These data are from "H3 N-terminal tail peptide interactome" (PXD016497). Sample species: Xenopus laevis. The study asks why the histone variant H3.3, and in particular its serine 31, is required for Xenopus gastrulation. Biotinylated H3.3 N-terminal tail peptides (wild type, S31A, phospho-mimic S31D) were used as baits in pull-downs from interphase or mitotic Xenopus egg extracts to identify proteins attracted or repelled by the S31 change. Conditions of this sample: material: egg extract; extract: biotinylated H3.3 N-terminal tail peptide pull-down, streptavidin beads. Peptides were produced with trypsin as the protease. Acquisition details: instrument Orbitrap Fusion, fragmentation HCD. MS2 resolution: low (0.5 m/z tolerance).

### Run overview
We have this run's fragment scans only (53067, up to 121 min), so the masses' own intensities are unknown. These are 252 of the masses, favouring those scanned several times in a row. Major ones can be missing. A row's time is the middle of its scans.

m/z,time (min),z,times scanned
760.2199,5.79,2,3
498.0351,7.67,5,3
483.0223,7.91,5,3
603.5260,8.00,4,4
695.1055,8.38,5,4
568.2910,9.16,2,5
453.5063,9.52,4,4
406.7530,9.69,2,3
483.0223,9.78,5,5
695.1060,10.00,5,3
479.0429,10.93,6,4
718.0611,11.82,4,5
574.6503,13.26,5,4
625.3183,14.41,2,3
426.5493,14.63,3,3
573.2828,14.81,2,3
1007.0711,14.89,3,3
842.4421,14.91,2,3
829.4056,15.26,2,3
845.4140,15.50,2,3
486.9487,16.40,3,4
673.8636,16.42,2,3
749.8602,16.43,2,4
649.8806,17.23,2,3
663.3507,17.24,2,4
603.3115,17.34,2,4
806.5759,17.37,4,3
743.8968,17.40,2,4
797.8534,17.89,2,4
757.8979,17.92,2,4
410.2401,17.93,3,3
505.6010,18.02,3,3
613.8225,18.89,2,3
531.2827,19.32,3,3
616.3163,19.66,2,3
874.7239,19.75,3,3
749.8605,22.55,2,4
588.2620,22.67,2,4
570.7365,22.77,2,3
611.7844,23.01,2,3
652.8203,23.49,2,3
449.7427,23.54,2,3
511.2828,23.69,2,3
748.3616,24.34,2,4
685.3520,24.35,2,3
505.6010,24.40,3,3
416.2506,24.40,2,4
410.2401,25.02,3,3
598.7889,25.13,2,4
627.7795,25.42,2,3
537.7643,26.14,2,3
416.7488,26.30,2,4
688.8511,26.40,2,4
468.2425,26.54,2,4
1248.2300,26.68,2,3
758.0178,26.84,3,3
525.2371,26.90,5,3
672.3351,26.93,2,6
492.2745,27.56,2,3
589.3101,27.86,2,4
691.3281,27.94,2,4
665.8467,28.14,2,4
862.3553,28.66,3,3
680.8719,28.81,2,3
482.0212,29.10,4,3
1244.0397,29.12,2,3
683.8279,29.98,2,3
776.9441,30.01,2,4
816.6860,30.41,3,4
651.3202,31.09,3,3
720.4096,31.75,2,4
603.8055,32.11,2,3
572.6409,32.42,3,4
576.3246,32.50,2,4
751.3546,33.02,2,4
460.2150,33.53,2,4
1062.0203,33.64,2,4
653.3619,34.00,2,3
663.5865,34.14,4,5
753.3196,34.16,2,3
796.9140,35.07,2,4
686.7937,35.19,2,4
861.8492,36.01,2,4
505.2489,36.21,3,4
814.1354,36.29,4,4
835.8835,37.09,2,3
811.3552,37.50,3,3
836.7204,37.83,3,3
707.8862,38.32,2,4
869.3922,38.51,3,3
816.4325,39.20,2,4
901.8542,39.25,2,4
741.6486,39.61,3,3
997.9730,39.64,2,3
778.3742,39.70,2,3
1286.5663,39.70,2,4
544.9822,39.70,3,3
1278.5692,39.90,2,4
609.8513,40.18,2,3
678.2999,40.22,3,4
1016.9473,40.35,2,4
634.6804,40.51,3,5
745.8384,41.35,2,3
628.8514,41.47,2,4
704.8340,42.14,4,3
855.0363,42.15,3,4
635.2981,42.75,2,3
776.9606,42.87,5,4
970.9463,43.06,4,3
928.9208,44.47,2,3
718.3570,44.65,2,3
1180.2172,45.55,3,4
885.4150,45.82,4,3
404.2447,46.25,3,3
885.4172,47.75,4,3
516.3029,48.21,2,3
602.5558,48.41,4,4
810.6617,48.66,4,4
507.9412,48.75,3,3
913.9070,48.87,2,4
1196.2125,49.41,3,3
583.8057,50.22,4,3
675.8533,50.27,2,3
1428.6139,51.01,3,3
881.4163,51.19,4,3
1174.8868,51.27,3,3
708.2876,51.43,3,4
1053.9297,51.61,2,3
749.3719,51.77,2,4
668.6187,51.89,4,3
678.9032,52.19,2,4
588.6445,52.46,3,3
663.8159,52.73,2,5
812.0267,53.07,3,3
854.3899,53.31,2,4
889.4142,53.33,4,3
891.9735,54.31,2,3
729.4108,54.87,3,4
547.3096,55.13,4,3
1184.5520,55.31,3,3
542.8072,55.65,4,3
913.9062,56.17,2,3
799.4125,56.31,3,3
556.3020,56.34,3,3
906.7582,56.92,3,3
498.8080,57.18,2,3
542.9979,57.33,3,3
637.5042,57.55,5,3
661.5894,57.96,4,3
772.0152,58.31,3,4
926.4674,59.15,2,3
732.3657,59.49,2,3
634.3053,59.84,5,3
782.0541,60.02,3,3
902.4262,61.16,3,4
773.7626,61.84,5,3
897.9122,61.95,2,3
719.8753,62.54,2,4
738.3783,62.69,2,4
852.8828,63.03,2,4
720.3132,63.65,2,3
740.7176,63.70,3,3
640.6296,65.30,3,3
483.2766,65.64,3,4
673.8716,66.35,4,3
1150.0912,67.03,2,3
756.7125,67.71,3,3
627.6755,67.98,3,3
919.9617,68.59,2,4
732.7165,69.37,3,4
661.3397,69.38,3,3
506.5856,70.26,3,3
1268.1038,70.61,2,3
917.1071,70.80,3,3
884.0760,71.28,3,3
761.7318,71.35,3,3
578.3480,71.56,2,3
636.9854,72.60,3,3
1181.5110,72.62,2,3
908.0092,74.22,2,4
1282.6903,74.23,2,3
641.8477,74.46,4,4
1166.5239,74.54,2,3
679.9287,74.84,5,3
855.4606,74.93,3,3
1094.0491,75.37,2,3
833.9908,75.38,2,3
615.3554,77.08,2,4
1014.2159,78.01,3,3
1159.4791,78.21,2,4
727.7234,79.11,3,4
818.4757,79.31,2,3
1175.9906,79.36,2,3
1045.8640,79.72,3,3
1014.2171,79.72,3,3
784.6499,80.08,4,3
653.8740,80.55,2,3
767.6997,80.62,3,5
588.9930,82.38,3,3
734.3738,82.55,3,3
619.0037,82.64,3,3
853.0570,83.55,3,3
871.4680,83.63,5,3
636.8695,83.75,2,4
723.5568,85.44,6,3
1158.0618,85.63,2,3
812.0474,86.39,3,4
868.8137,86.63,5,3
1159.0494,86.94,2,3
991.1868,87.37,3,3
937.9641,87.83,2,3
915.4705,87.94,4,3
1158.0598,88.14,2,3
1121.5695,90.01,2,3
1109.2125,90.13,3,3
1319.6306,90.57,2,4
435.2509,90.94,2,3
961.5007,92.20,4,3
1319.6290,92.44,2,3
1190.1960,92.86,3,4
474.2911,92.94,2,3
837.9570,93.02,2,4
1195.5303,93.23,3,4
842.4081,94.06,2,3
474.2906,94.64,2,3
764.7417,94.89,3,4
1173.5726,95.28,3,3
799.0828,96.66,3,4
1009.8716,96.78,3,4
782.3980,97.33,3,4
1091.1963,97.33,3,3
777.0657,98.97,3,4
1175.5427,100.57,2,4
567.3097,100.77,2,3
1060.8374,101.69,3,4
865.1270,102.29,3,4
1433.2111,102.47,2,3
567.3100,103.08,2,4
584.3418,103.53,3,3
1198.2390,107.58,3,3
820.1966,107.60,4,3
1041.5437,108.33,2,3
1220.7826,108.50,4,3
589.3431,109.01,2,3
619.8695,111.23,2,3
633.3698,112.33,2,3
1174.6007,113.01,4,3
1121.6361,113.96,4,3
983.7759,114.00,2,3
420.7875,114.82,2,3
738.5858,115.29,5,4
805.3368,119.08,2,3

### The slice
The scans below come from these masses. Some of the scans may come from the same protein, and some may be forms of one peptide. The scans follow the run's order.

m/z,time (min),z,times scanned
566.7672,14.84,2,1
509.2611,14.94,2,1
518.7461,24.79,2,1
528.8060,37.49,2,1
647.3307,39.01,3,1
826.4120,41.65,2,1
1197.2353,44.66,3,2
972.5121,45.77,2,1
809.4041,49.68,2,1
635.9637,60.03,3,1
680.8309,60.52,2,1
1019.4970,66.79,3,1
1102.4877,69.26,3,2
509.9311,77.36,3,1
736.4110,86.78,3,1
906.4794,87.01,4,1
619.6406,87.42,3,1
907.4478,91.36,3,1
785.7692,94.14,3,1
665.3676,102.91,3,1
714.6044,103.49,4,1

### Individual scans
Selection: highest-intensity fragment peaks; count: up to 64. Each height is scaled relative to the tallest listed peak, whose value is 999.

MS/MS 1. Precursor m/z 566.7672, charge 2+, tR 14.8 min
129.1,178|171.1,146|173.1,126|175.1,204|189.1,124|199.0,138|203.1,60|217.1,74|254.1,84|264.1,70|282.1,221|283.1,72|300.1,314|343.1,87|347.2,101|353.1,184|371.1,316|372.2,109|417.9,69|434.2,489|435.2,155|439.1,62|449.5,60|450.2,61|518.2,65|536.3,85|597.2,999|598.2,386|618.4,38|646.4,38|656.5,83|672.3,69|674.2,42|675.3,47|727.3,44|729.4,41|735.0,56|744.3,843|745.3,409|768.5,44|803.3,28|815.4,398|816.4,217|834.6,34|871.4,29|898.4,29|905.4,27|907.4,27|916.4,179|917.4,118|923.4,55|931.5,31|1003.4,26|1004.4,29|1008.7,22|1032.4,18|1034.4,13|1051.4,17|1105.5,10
Assigned peaks:
mz,ion
175.1,y1
347.2,y3
434.2,y4
597.2,y5
744.3,y6
815.4,y7
916.4,y8
1003.4,y9
217.1,b2
536.3,b5
727.3,y6-NH3
898.4,y8-H2O
199.0,b2-H2O
300.1,b3-H2O
371.1,b4-H2O
518.2,b5-H2O
189.1,a2
372.2,b4-H2O+i
435.2,y4+i
598.2,y5+i
745.3,y6+i
816.4,y7+i
917.4,y8+i
First choice: ESTAFYSTAR - 0.99
From: methylcrotonoyl-CoA carboxylase (LOC108714206, A0A8J1MYD4)

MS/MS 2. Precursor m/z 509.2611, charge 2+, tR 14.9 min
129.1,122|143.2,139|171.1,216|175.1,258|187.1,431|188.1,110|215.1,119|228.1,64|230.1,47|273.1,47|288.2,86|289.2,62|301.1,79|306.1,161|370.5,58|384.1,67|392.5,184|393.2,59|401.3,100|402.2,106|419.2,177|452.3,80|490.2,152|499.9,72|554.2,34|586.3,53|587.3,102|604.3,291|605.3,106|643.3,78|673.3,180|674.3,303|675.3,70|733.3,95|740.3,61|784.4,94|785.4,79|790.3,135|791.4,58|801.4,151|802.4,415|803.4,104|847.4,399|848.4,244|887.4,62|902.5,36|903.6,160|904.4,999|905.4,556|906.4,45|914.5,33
Assigned peaks:
mz,ion
175.1,y1
306.1,y2
419.2,y3
490.2,y4
604.3,y5
733.3,y6
790.3,y7
847.4,y8
904.4,y9
171.1,b2
228.1,b3
288.2,y2-H2O
402.2,y3-NH3
586.3,y5-H2O
587.3,y5-NH3
887.4,y9-NH3
143.2,a2
605.3,y5+i
791.4,y7+i
848.4,y8+i
905.4,y9+i
First choice: LGGGENAIMR - 0.99
From: methylcrotonoyl-CoA carboxylase (LOC108714206, A0A8J1MYD4)

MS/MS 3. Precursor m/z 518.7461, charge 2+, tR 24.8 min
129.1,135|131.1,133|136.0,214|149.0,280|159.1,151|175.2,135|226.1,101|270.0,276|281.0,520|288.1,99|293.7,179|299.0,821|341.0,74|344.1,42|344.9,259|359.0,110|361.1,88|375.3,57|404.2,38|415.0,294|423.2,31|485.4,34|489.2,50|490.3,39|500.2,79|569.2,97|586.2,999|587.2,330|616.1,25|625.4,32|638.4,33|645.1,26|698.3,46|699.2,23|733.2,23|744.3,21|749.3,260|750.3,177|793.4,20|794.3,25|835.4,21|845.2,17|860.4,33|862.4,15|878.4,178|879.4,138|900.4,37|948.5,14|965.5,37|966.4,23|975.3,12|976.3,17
Assigned peaks:
mz,ion
175.2,y1
361.1,y2
489.2,y3
586.2,y4
293.7,y4(2+)
749.3,y5
375.3,y5(2+)
878.4,y6
965.5,y7
288.1,b3
862.4,b7
344.1,y2-NH3
569.2,y4-NH3
860.4,y6-H2O
948.5,y7-NH3
270.0,b3-H2O
131.1,a2
423.2,a4
136.0,Imm-Y
587.2,y4+i
966.4,y7+i
First choice: ASEYPQWR - 0.99
From: methylcrotonoyl-CoA carboxylase (LOC108714206, A0A8J1MYD4)

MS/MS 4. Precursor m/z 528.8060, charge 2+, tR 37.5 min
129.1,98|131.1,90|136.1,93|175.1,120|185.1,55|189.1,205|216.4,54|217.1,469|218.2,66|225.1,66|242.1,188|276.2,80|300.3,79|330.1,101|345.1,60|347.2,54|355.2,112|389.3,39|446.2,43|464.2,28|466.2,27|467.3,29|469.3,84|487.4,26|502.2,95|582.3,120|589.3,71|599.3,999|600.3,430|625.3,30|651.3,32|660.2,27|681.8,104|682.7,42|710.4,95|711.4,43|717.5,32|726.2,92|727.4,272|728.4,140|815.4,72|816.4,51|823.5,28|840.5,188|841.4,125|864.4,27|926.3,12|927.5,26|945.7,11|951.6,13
Assigned peaks:
mz,ion
175.1,y1
276.2,y2
389.3,y3
502.2,y4
599.3,y5
300.3,y5(2+)
727.4,y6
840.5,y7
217.1,b2
330.1,b3
582.3,y5-NH3
710.4,y6-NH3
355.2,y6-H2O(2+)
823.5,y7-NH3
951.6,y8-H2O
651.3,b6-NH3
864.4,b8-H2O
189.1,a2
600.3,y5+i
711.4,y6-NH3+i
728.4,y6+i
841.4,y7+i
First choice: SEIQPLLTR - 0.99
From: protein PRRC2C isoform X1 (prrc2c.L, A0A8J0UXG1)

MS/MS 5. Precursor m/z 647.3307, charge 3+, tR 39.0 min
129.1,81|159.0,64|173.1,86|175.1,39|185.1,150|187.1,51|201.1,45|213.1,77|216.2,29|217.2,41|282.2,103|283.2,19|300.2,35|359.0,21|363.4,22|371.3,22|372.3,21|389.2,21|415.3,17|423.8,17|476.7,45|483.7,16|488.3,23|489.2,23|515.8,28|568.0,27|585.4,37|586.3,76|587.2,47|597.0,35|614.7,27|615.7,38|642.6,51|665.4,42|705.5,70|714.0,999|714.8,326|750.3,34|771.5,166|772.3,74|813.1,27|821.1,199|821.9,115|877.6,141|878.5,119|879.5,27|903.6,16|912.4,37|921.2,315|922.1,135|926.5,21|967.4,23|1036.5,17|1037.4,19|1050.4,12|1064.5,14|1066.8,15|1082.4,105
Assigned peaks:
mz,ion
175.1,y1
586.3,y4
1036.5,y8
665.4,y10(2+)
714.0,y11(2+)
771.5,y12(2+)
821.1,y13(2+)
877.6,y14(2+)
921.2,y15(2+)
187.1,b2
300.2,b3
488.3,b9(2+)
282.2,b3-H2O
371.3,a4
First choice: VSLVDPHRASEYPQWR - 0.99
From: methylcrotonoyl-CoA carboxylase (LOC108714206, A0A8J1MYD4)

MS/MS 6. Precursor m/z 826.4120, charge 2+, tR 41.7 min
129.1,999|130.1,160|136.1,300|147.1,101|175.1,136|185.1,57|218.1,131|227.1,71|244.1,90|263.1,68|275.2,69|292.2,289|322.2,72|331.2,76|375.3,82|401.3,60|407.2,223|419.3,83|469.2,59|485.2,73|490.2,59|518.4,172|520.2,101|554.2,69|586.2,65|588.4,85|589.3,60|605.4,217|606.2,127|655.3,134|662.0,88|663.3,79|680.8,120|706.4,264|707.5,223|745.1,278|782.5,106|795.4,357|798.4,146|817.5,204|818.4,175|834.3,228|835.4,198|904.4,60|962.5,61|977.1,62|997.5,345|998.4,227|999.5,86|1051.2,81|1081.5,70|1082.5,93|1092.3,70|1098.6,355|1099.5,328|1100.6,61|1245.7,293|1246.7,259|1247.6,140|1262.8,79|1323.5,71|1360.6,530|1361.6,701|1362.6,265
Assigned peaks:
mz,ion
175.1,y1
322.2,y2
518.4,y4
605.4,y5
706.4,y6
834.3,y7
997.5,y8
1098.6,y9
1245.7,y10
1360.6,y11
680.8,y11(2+)
745.1,y12(2+)
292.2,b2
407.2,b3
554.2,b4
655.3,b5
588.4,y5-NH3
490.2,y8-H2O(2+)
1081.5,y9-NH3
275.2,b2-NH3
817.5,precursor-H2O(2+)
998.4,y8+i
1246.7,y10+i
First choice: YKDFTYQTSPVFR - 0.99
From: methylcrotonoyl-CoA carboxylase (LOC108714206, A0A8J1MYD4)

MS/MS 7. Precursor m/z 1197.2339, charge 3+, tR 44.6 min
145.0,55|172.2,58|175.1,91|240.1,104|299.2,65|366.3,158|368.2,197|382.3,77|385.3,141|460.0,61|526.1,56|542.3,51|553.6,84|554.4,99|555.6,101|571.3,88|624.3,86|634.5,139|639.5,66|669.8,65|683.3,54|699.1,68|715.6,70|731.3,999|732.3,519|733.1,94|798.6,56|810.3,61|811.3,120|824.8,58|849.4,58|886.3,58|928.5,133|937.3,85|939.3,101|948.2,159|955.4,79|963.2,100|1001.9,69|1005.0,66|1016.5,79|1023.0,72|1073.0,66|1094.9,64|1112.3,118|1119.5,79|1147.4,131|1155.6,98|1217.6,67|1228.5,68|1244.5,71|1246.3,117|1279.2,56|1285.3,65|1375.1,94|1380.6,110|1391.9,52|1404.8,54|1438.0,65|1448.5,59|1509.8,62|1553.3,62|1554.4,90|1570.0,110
Assigned peaks:
mz,ion
175.1,y1
634.5,y5
731.3,y6
366.3,y6(2+)
948.2,y17(2+)
1112.3,y20(2+)
385.3,b3
571.3,b4
955.4,b7
1380.6,b24(2+)
963.2,y18-H3PO4(2+)
1554.4,y28-H3PO4(2+)
240.1,b2-NH3
368.2,b3-NH3
554.4,b4-NH3
810.3,b6-NH3
732.3,y6+i
First choice: QQQWQQQQQGVLSQPTQSQASTS[Phospho]PVPPPQHR - 0.60; QQQWQQQQQGVLSQPTQSQAST[Phospho]SPVPPPQHR - 0.05; QQQWQQQQQGVLSQPTQSQAS[Phospho]TSPVPPPQHR - 0.05; QQQWQQQQQGVLSQPTQS[Phospho]QASTSPVPPPQHR - 0.05
The site of the modification is ambiguous.
From: protein PRRC2C isoform X1 (prrc2c.L, A0A8J0UXG1), if the peptide is right

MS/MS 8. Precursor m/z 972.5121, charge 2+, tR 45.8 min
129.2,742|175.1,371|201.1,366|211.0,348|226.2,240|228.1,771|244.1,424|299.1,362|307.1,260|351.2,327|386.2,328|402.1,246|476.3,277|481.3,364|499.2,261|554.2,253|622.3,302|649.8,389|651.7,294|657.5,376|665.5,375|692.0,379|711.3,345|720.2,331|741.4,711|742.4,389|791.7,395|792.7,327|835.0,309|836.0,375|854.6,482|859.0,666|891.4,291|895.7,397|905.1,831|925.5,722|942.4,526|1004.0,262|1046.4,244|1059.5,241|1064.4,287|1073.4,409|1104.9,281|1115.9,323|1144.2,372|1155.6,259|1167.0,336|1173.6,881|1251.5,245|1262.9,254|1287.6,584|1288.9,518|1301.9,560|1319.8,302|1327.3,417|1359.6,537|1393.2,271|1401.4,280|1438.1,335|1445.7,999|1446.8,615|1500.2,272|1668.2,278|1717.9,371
Assigned peaks:
mz,ion
741.4,y7
854.6,y8
925.5,y9
1173.6,y11
1287.6,y12
1445.7,y14
859.0,y17(2+)
228.1,b2
299.1,b3
386.2,b4
499.2,b5
657.5,b7
1155.6,y11-H2O
481.3,b5-H2O
742.4,y7+i
1446.8,y14+i
First choice: VQASLSANTFAITGHAEVK - 0.99
From: Transcription factor BTF3 homolog 4 (btf3l4, Q4KLF5)

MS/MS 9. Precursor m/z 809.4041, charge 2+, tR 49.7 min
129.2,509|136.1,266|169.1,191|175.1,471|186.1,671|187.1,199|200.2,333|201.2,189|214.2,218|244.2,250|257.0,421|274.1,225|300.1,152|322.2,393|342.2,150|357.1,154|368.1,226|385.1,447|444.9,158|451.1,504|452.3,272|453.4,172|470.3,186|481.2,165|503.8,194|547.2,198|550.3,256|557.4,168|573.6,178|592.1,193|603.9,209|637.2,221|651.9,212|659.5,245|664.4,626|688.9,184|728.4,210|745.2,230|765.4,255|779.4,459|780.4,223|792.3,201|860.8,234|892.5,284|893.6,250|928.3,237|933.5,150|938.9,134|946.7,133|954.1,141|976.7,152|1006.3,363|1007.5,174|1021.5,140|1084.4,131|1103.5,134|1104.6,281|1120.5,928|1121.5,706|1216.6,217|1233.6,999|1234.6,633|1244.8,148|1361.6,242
Assigned peaks:
mz,ion
175.1,y1
322.2,y2
451.1,y3
550.3,y4
664.4,y5
779.4,y6
892.5,y7
1006.3,y8
503.8,y8(2+)
1120.5,y9
1233.6,y10
1361.6,y11
186.1,b2
257.0,b3
385.1,b4
1103.5,y9-NH3
1216.6,y10-NH3
169.1,b2-NH3
368.1,b4-NH3
481.2,b5-NH3
357.1,a4
470.3,a5
780.4,y6+i
1007.5,y8+i
1121.5,y9+i
1234.6,y10+i
First choice: ANAQLNNLDNVEFR - 0.99
From: tRNA (uracil(54)-C(5))-methyltransferase (trmt2a.L, A0A8J0V8V8)

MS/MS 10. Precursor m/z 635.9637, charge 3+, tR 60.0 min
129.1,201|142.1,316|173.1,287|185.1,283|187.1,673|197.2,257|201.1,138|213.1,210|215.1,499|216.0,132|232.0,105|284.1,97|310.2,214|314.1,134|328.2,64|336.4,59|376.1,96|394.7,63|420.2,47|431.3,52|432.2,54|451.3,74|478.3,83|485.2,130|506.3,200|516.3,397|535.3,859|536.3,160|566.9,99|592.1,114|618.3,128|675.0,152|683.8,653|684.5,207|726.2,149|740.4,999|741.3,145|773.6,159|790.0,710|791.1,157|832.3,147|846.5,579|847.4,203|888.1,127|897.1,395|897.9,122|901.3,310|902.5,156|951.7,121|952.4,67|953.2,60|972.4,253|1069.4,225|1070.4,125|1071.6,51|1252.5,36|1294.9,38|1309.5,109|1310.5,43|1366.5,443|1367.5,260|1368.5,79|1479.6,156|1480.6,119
Assigned peaks:
mz,ion
232.0,y2
478.3,y9(2+)
1252.5,y12
1309.5,y13
1366.5,y14
683.8,y14(2+)
1479.6,y15
740.4,y15(2+)
790.0,y16(2+)
846.5,y17(2+)
897.1,y18(2+)
215.1,b2
328.2,b3
951.7,b10
535.3,y5-H2O
675.0,y14-H2O(2+)
888.1,y18-H2O(2+)
197.2,b2-H2O
310.2,b3-H2O
187.1,a2
536.3,y5-H2O+i
1310.5,y13+i
1367.5,y14+i
1480.6,y15+i
First choice: ITLVIGGCHGGES[Dehydrated]FAM[Oxidation]CGR - 0.35; ITLVIGGCHGGE[Dehydrated]SFAM[Oxidation]CGR - 0.30
The site of the modification is ambiguous.
From: methylcrotonoyl-CoA carboxylase (LOC108714206, A0A8J1MYD4), if the peptide is right

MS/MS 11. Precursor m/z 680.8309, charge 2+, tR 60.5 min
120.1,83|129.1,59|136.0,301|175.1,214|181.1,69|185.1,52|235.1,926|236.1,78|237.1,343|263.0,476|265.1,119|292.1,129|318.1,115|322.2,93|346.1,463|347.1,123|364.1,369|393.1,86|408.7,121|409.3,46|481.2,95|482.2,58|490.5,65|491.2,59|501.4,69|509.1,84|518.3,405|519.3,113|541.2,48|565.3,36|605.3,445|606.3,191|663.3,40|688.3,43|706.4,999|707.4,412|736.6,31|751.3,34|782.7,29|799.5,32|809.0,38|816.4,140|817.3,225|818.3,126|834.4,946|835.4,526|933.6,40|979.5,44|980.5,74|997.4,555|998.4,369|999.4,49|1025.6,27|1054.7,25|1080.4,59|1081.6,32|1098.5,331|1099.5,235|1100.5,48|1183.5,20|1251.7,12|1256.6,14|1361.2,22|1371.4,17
Compared with scan 6, this peptide measures about 291.16 Da lighter. The peaks in common include scan 6's y1, y2, y4, y5, y6, y7, y8 and y9. Shifted by that mass: scan 6's b4 to 263.0 (b2 here), b5 to 364.1 (b3 here).
Assigned peaks:
mz,ion
175.1,y1
322.2,y2
518.3,y4
605.3,y5
706.4,y6
834.4,y7
997.4,y8
1098.5,y9
263.0,b2
364.1,b3
501.4,y4-NH3
688.3,y6-H2O
816.4,y7-H2O
817.3,y7-NH3
408.7,y7-H2O(2+)
979.5,y8-H2O
980.5,y8-NH3
1080.4,y9-H2O
346.1,b3-H2O
509.1,b4-H2O
235.1,a2
120.1,Imm-F
136.0,Imm-Y
519.3,y4+i
606.3,y5+i
707.4,y6+i
818.3,y7-NH3+i
835.4,y7+i
998.4,y8+i
1081.6,y9-H2O+i
1099.5,y9+i
First choice: DFTYQTSPVFR - 0.99
From: methylcrotonoyl-CoA carboxylase (LOC108714206, A0A8J1MYD4)

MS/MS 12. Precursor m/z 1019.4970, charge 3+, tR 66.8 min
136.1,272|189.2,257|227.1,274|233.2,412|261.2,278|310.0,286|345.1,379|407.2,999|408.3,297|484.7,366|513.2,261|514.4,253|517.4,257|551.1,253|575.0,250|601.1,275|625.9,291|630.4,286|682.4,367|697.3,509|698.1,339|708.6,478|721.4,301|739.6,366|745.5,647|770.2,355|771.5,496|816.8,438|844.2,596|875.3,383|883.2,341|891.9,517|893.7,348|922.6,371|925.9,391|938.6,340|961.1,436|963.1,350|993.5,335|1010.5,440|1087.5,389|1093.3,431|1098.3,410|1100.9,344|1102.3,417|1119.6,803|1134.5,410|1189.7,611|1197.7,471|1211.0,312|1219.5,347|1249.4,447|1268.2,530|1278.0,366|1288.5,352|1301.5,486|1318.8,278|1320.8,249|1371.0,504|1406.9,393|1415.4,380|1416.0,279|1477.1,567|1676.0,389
Assigned peaks:
mz,ion
407.2,y3
1189.7,y11
1318.8,y12
1249.4,y23(2+)
697.3,b6
844.2,b7
1219.5,b23(2+)
1010.5,b9-H2O
310.0,y2 or y5(2+)
136.1,Imm-Y
408.3,y3+i
First choice: AFVQNHFPSTPANDDPESAQVNALVPYK - 0.90
From: Uncharacterized protein prr14l.L (prr14l.L, A0A1L8I0X3)

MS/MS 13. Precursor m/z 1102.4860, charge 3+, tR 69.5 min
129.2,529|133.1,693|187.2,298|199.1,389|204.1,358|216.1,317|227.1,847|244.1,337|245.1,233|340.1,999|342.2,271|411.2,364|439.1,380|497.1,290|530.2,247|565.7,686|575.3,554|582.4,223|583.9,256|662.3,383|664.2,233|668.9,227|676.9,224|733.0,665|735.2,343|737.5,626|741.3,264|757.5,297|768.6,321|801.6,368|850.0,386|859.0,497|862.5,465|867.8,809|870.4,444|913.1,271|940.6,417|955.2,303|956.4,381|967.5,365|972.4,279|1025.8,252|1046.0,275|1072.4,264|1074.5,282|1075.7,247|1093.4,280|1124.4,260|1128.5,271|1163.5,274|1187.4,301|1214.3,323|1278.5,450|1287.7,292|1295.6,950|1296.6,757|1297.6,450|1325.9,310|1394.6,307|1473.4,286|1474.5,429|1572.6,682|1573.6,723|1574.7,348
Assigned peaks:
mz,ion
133.1,y1
204.1,y2
575.3,y5
662.3,y6
862.5,y8
1124.4,y10
1295.6,y12
1394.6,y13
867.8,y16(2+)
741.3,b7
870.4,b8
1128.5,b10
1473.4,b13
737.5,b13(2+)
1572.6,b14
956.4,b17(2+)
187.2,y2-NH3
1025.8,b19-H2O(2+) or b19-NH3(2+)
1296.6,y12+i
First choice: ASKPEDIEEEDDDVPELVGNFDEASKNEAN - 0.90
From: Transcription factor BTF3 homolog 4 (btf3l4, Q4KLF5)

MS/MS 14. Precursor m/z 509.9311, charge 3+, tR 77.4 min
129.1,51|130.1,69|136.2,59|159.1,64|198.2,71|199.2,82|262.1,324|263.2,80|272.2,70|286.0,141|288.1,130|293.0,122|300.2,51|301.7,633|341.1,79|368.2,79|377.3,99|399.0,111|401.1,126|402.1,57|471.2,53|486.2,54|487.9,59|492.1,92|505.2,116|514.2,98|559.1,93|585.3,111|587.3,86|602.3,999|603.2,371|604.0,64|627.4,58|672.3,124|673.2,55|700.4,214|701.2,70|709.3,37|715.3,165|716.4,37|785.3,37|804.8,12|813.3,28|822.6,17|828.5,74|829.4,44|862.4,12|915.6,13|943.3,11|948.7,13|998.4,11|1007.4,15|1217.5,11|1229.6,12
Assigned peaks:
mz,ion
262.1,y2
377.3,y3
505.2,y4
602.3,y5
301.7,y5(2+)
715.3,y6
828.5,y7
471.2,y8(2+)
300.2,b2
587.3,b5
700.4,b6
813.3,b7
585.3,y5-NH3
272.2,a2
672.3,a6
159.1,Imm-W
603.2,y5+i
701.2,b6+i
716.4,y6+i
829.4,y7+i
First choice: LWDDGIILPQDSR - 0.99
From: methylcrotonoyl-CoA carboxylase (LOC108714206, A0A8J1MYD4)

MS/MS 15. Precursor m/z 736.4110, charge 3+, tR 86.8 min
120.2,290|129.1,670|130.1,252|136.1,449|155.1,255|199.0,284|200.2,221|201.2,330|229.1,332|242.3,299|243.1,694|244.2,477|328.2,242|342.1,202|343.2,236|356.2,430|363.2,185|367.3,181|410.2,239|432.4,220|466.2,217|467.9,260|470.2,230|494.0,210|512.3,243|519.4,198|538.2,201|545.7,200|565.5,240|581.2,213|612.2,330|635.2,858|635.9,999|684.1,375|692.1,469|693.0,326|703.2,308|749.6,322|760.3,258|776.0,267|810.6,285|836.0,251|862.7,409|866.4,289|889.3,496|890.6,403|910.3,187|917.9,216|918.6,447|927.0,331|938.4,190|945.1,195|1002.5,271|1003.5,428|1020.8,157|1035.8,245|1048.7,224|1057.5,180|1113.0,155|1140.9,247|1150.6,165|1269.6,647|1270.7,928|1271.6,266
Assigned peaks:
mz,ion
703.2,y7
760.3,y8
889.3,y9
1002.5,y10
1269.6,y13
635.2,y13(2+)
692.1,y14(2+)
749.6,y15(2+)
862.7,y17(2+)
927.0,y18(2+)
129.1,b2
243.1,b3
356.2,b4
938.4,b9
342.1,y3-H2O
466.2,b5-H2O
328.2,a4
First choice: GANIQLLDLPGIIEGASQGKGR - 0.99
From: Developmentally-regulated GTP-binding protein 2 (drg2.S, Q76FS4)

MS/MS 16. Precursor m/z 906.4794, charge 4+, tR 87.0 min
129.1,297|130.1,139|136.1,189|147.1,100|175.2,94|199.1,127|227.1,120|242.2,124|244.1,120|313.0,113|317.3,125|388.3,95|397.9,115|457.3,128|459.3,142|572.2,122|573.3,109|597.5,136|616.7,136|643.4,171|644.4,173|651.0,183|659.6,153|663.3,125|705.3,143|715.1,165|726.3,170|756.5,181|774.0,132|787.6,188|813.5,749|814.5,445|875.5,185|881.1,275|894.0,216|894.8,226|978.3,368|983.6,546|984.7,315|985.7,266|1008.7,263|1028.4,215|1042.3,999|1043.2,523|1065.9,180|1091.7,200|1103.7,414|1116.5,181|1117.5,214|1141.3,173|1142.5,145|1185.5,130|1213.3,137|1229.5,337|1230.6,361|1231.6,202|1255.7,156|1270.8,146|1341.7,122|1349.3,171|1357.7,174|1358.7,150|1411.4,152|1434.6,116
Assigned peaks:
mz,ion
147.1,y1
317.3,y3
388.3,y4
459.3,y5
572.2,y6
643.4,y7
756.5,y8
813.5,y9
983.6,y11
1255.7,y14
1116.5,b10
1229.5,b11
1357.7,b12
1042.3,b19(2+)
1141.3,b21(2+)
1213.3,b23(2+)
881.1,b25(3+)
1349.3,b26(2+)
1434.6,b28(2+)
129.1,y1-H2O
814.5,y9+i
984.7,y11+i
1358.7,b12+i
First choice: MVEDAERDGILKPGDTIIEPTSGNTGIGLALAAAVK - 0.90
From: Cystathionine beta-synthase (cbs.L, Q7ZXW6)

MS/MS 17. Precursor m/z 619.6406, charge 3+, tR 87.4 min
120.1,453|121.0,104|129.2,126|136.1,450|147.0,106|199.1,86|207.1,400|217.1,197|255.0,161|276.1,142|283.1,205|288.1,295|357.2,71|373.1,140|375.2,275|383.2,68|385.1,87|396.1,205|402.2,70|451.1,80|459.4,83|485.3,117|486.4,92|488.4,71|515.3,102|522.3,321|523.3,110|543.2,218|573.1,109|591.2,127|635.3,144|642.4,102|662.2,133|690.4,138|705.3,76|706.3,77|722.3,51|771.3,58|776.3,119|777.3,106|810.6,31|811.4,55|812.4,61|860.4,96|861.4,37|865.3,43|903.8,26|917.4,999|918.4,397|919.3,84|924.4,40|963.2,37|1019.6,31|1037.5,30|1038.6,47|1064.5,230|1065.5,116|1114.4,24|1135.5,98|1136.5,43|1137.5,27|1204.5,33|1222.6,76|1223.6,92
Assigned peaks: none
First choice: unknown

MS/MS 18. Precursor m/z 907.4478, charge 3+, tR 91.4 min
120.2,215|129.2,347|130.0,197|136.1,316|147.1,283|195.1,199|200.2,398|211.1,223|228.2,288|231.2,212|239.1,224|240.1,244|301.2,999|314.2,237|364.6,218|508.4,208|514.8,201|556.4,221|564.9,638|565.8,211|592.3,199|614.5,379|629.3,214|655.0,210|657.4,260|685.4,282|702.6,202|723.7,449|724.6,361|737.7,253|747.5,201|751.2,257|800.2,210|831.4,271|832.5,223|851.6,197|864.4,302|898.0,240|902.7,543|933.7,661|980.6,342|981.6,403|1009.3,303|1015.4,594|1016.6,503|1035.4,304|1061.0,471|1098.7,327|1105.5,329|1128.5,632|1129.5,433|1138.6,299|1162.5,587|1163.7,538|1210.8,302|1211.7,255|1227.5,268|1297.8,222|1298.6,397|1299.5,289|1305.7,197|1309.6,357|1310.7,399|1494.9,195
Assigned peaks:
mz,ion
147.1,y1
301.2,y3
685.4,y6
1105.5,y10
1162.5,y11
1309.6,y12
747.5,y14(2+)
228.2,b2
629.3,b5
1015.4,b8
508.4,b8(2+)
1128.5,b9
564.9,b9(2+)
1227.5,b10
614.5,b10(2+)
1298.6,b11
1210.8,b21(2+)
129.2,y1-H2O
211.1,b2-NH3
200.2,a2
655.0,y18(3+) or y12(2+)
120.2,Imm-F
136.1,Imm-Y
1129.5,b9+i
1163.7,y11+i
1299.5,b11+i
First choice: NITHYEEQLVALFGSSMDLRDPGK - 0.99
From: cAMP-dependent protein kinase type II-alpha regulatory subunit (XELAEV_18025923mg, A0A974D396)

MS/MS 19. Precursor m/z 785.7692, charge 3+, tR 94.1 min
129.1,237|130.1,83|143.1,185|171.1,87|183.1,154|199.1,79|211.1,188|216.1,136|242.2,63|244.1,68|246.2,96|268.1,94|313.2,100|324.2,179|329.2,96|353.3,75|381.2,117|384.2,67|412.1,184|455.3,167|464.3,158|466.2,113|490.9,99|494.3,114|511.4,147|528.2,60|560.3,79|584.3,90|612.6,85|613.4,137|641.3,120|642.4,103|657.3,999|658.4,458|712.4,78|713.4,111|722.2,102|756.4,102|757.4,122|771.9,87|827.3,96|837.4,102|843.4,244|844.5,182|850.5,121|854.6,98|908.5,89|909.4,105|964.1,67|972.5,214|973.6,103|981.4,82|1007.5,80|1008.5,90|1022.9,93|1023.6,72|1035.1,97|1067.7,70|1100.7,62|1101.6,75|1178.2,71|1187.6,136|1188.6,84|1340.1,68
Assigned peaks:
mz,ion
246.2,y2
560.3,y5
657.3,y6
329.2,y6(2+)
756.4,y7
843.4,y8
972.5,y9
1100.7,y10
1187.6,y11
171.1,b2
268.1,b3
381.2,b4
494.3,b5
641.3,b6
757.4,b14(2+)
129.1,y1-H2O
143.1,a2
466.2,a5
613.4,a6
658.4,y6+i
973.6,y9+i
1188.6,y11+i
First choice: GIPLLFLQNTASQESVPTNVVK - 0.99
From: methylcrotonoyl-CoA carboxylase (LOC108714206, A0A8J1MYD4)

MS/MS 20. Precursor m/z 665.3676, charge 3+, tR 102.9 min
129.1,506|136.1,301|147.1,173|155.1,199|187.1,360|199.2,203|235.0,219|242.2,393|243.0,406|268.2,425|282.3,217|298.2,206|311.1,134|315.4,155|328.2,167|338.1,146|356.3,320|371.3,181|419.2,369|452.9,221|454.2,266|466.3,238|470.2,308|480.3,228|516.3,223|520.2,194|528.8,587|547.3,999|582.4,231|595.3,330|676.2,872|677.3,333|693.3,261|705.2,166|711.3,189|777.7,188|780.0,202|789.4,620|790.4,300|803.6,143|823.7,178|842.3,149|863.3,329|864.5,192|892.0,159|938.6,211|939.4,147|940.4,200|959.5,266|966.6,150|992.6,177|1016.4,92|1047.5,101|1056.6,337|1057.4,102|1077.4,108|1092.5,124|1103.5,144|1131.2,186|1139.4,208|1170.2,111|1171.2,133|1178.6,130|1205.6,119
Relative to scan 15, the neutral mass is about 213.13 Da lighter. Shared peaks include scan 15's b2, b3, b4 and b9. Moved by the same mass, divided by the ion's charge: that scan's y8 to 547.3 (y6 here), y9 to 676.2 (y7 here), y10 to 789.4 (y8 here), y13 to 1056.6 (y11 here), y13(2+) to 528.8 (y11(2+) here).
Assigned peaks:
mz,ion
147.1,y1
419.2,y4
547.3,y6
676.2,y7
789.4,y8
959.5,y10
480.3,y10(2+)
1056.6,y11
528.8,y11(2+)
129.1,b2
243.0,b3
356.3,b4
938.6,b9
1092.5,b11
1205.6,b12
187.1,y2-NH3
466.3,b5-H2O
328.2,a4
677.3,y7+i
790.4,y8+i
939.4,b9+i
1057.4,y11+i
First choice: GANIQLLDLPGIIEGASQGK - 0.99
From: Developmentally-regulated GTP-binding protein 2 (drg2.S, Q76FS4)

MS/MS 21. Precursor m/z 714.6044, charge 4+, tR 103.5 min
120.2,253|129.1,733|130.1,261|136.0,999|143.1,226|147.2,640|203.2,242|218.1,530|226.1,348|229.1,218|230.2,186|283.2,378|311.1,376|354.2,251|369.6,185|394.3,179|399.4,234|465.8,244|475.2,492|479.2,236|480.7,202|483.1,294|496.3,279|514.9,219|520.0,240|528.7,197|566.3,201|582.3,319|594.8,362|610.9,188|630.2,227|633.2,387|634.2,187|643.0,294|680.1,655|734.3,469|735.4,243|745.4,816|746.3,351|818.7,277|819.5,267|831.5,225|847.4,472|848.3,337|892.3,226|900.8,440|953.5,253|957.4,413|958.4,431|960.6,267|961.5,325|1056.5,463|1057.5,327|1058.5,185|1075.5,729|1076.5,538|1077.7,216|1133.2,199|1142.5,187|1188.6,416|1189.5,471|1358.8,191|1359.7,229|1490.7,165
Assigned peaks:
mz,ion
147.2,y1
218.1,y2
496.3,y4
633.2,y5
734.3,y6
847.4,y7
960.6,y8
480.7,y8(2+)
1075.5,y9
1188.6,y10
1358.8,y12
680.1,y12(2+)
745.4,y13(2+)
900.8,y15(2+)
1142.5,y19(2+)
475.2,b5
957.4,b9
1056.5,b10
528.7,b10(2+)
129.1,y1-H2O
479.2,y4-NH3 or b9(2+)
120.2,Imm-F
136.0,Imm-Y
634.2,y5+i
735.4,y6+i
1057.5,b10+i
1076.5,y9+i
First choice: SSDNAPQKEVYFMGLIDILTHYDAK - 0.99
From: Phosphatidylinositol 5-phosphate 4-kinase type-2 gamma (pip4k2c, Q5PQ01)

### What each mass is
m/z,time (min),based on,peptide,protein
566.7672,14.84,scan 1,ESTAFYSTAR,methylcrotonoyl-CoA carboxylase (A0A8J1MYD4)
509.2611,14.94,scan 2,LGGGENAIMR,methylcrotonoyl-CoA carboxylase (A0A8J1MYD4)
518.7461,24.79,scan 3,ASEYPQWR,methylcrotonoyl-CoA carboxylase (A0A8J1MYD4)
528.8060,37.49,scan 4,SEIQPLLTR,prrc2c.L
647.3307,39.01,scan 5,VSLVDPHRASEYPQWR,methylcrotonoyl-CoA carboxylase (A0A8J1MYD4)
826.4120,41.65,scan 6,YKDFTYQTSPVFR,methylcrotonoyl-CoA carboxylase (A0A8J1MYD4)
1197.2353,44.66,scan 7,QQQWQQQQQGVLSQPTQSQASTS[Phospho]PVPPPQHR (uncertain),"prrc2c.L, if the peptide is right"
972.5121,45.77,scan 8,VQASLSANTFAITGHAEVK,btf3l4
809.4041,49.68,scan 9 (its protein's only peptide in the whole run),ANAQLNNLDNVEFR,trmt2a.L (rests on one peptide)
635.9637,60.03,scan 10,ITLVIGGCHGGES[Dehydrated]FAM[Oxidation]CGR (only a guess),"methylcrotonoyl-CoA carboxylase (A0A8J1MYD4), if the peptide is right"
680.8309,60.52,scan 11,DFTYQTSPVFR,methylcrotonoyl-CoA carboxylase (A0A8J1MYD4)
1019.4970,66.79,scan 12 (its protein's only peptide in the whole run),AFVQNHFPSTPANDDPESAQVNALVPYK,prr14l.L (rests on one peptide)
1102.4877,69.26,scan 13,ASKPEDIEEEDDDVPELVGNFDEASKNEAN,btf3l4
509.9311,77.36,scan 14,LWDDGIILPQDSR,methylcrotonoyl-CoA carboxylase (A0A8J1MYD4)
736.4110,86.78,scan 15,GANIQLLDLPGIIEGASQGKGR,drg2.S
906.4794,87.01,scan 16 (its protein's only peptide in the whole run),MVEDAERDGILKPGDTIIEPTSGNTGIGLALAAAVK,cbs.L (rests on one peptide)
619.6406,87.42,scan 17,unlabelled,-
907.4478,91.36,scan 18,NITHYEEQLVALFGSSMDLRDPGK,cAMP-dependent protein kinase type II-alpha regulatory subunit (A0A974D396)
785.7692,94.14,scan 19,GIPLLFLQNTASQESVPTNVVK,methylcrotonoyl-CoA carboxylase (A0A8J1MYD4)
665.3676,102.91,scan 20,GANIQLLDLPGIIEGASQGK,drg2.S
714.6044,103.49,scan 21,SSDNAPQKEVYFMGLIDILTHYDAK,pip4k2c

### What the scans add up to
- Scans 1, 2, 3, 5, 6, 11, 14 and 19: 8 peptides of methylcrotonoyl-CoA carboxylase (LOC108714206, A0A8J1MYD4). These scans cover residues 71-80, 399-420, 479-494, 522-544 and 559-571 of its 572 residues. Scan 10 may belong here too.
- Scans 8 and 13: 2 peptides of Transcription factor BTF3 homolog 4 (btf3l4, Q4KLF5). These scans cover residues 74-92 and 129-158 of its 158 residues.
- Scans 15 and 20: 2 peptides of Developmentally-regulated GTP-binding protein 2 (drg2.S, Q76FS4). These scans cover residues 108-129 of its 364 residues.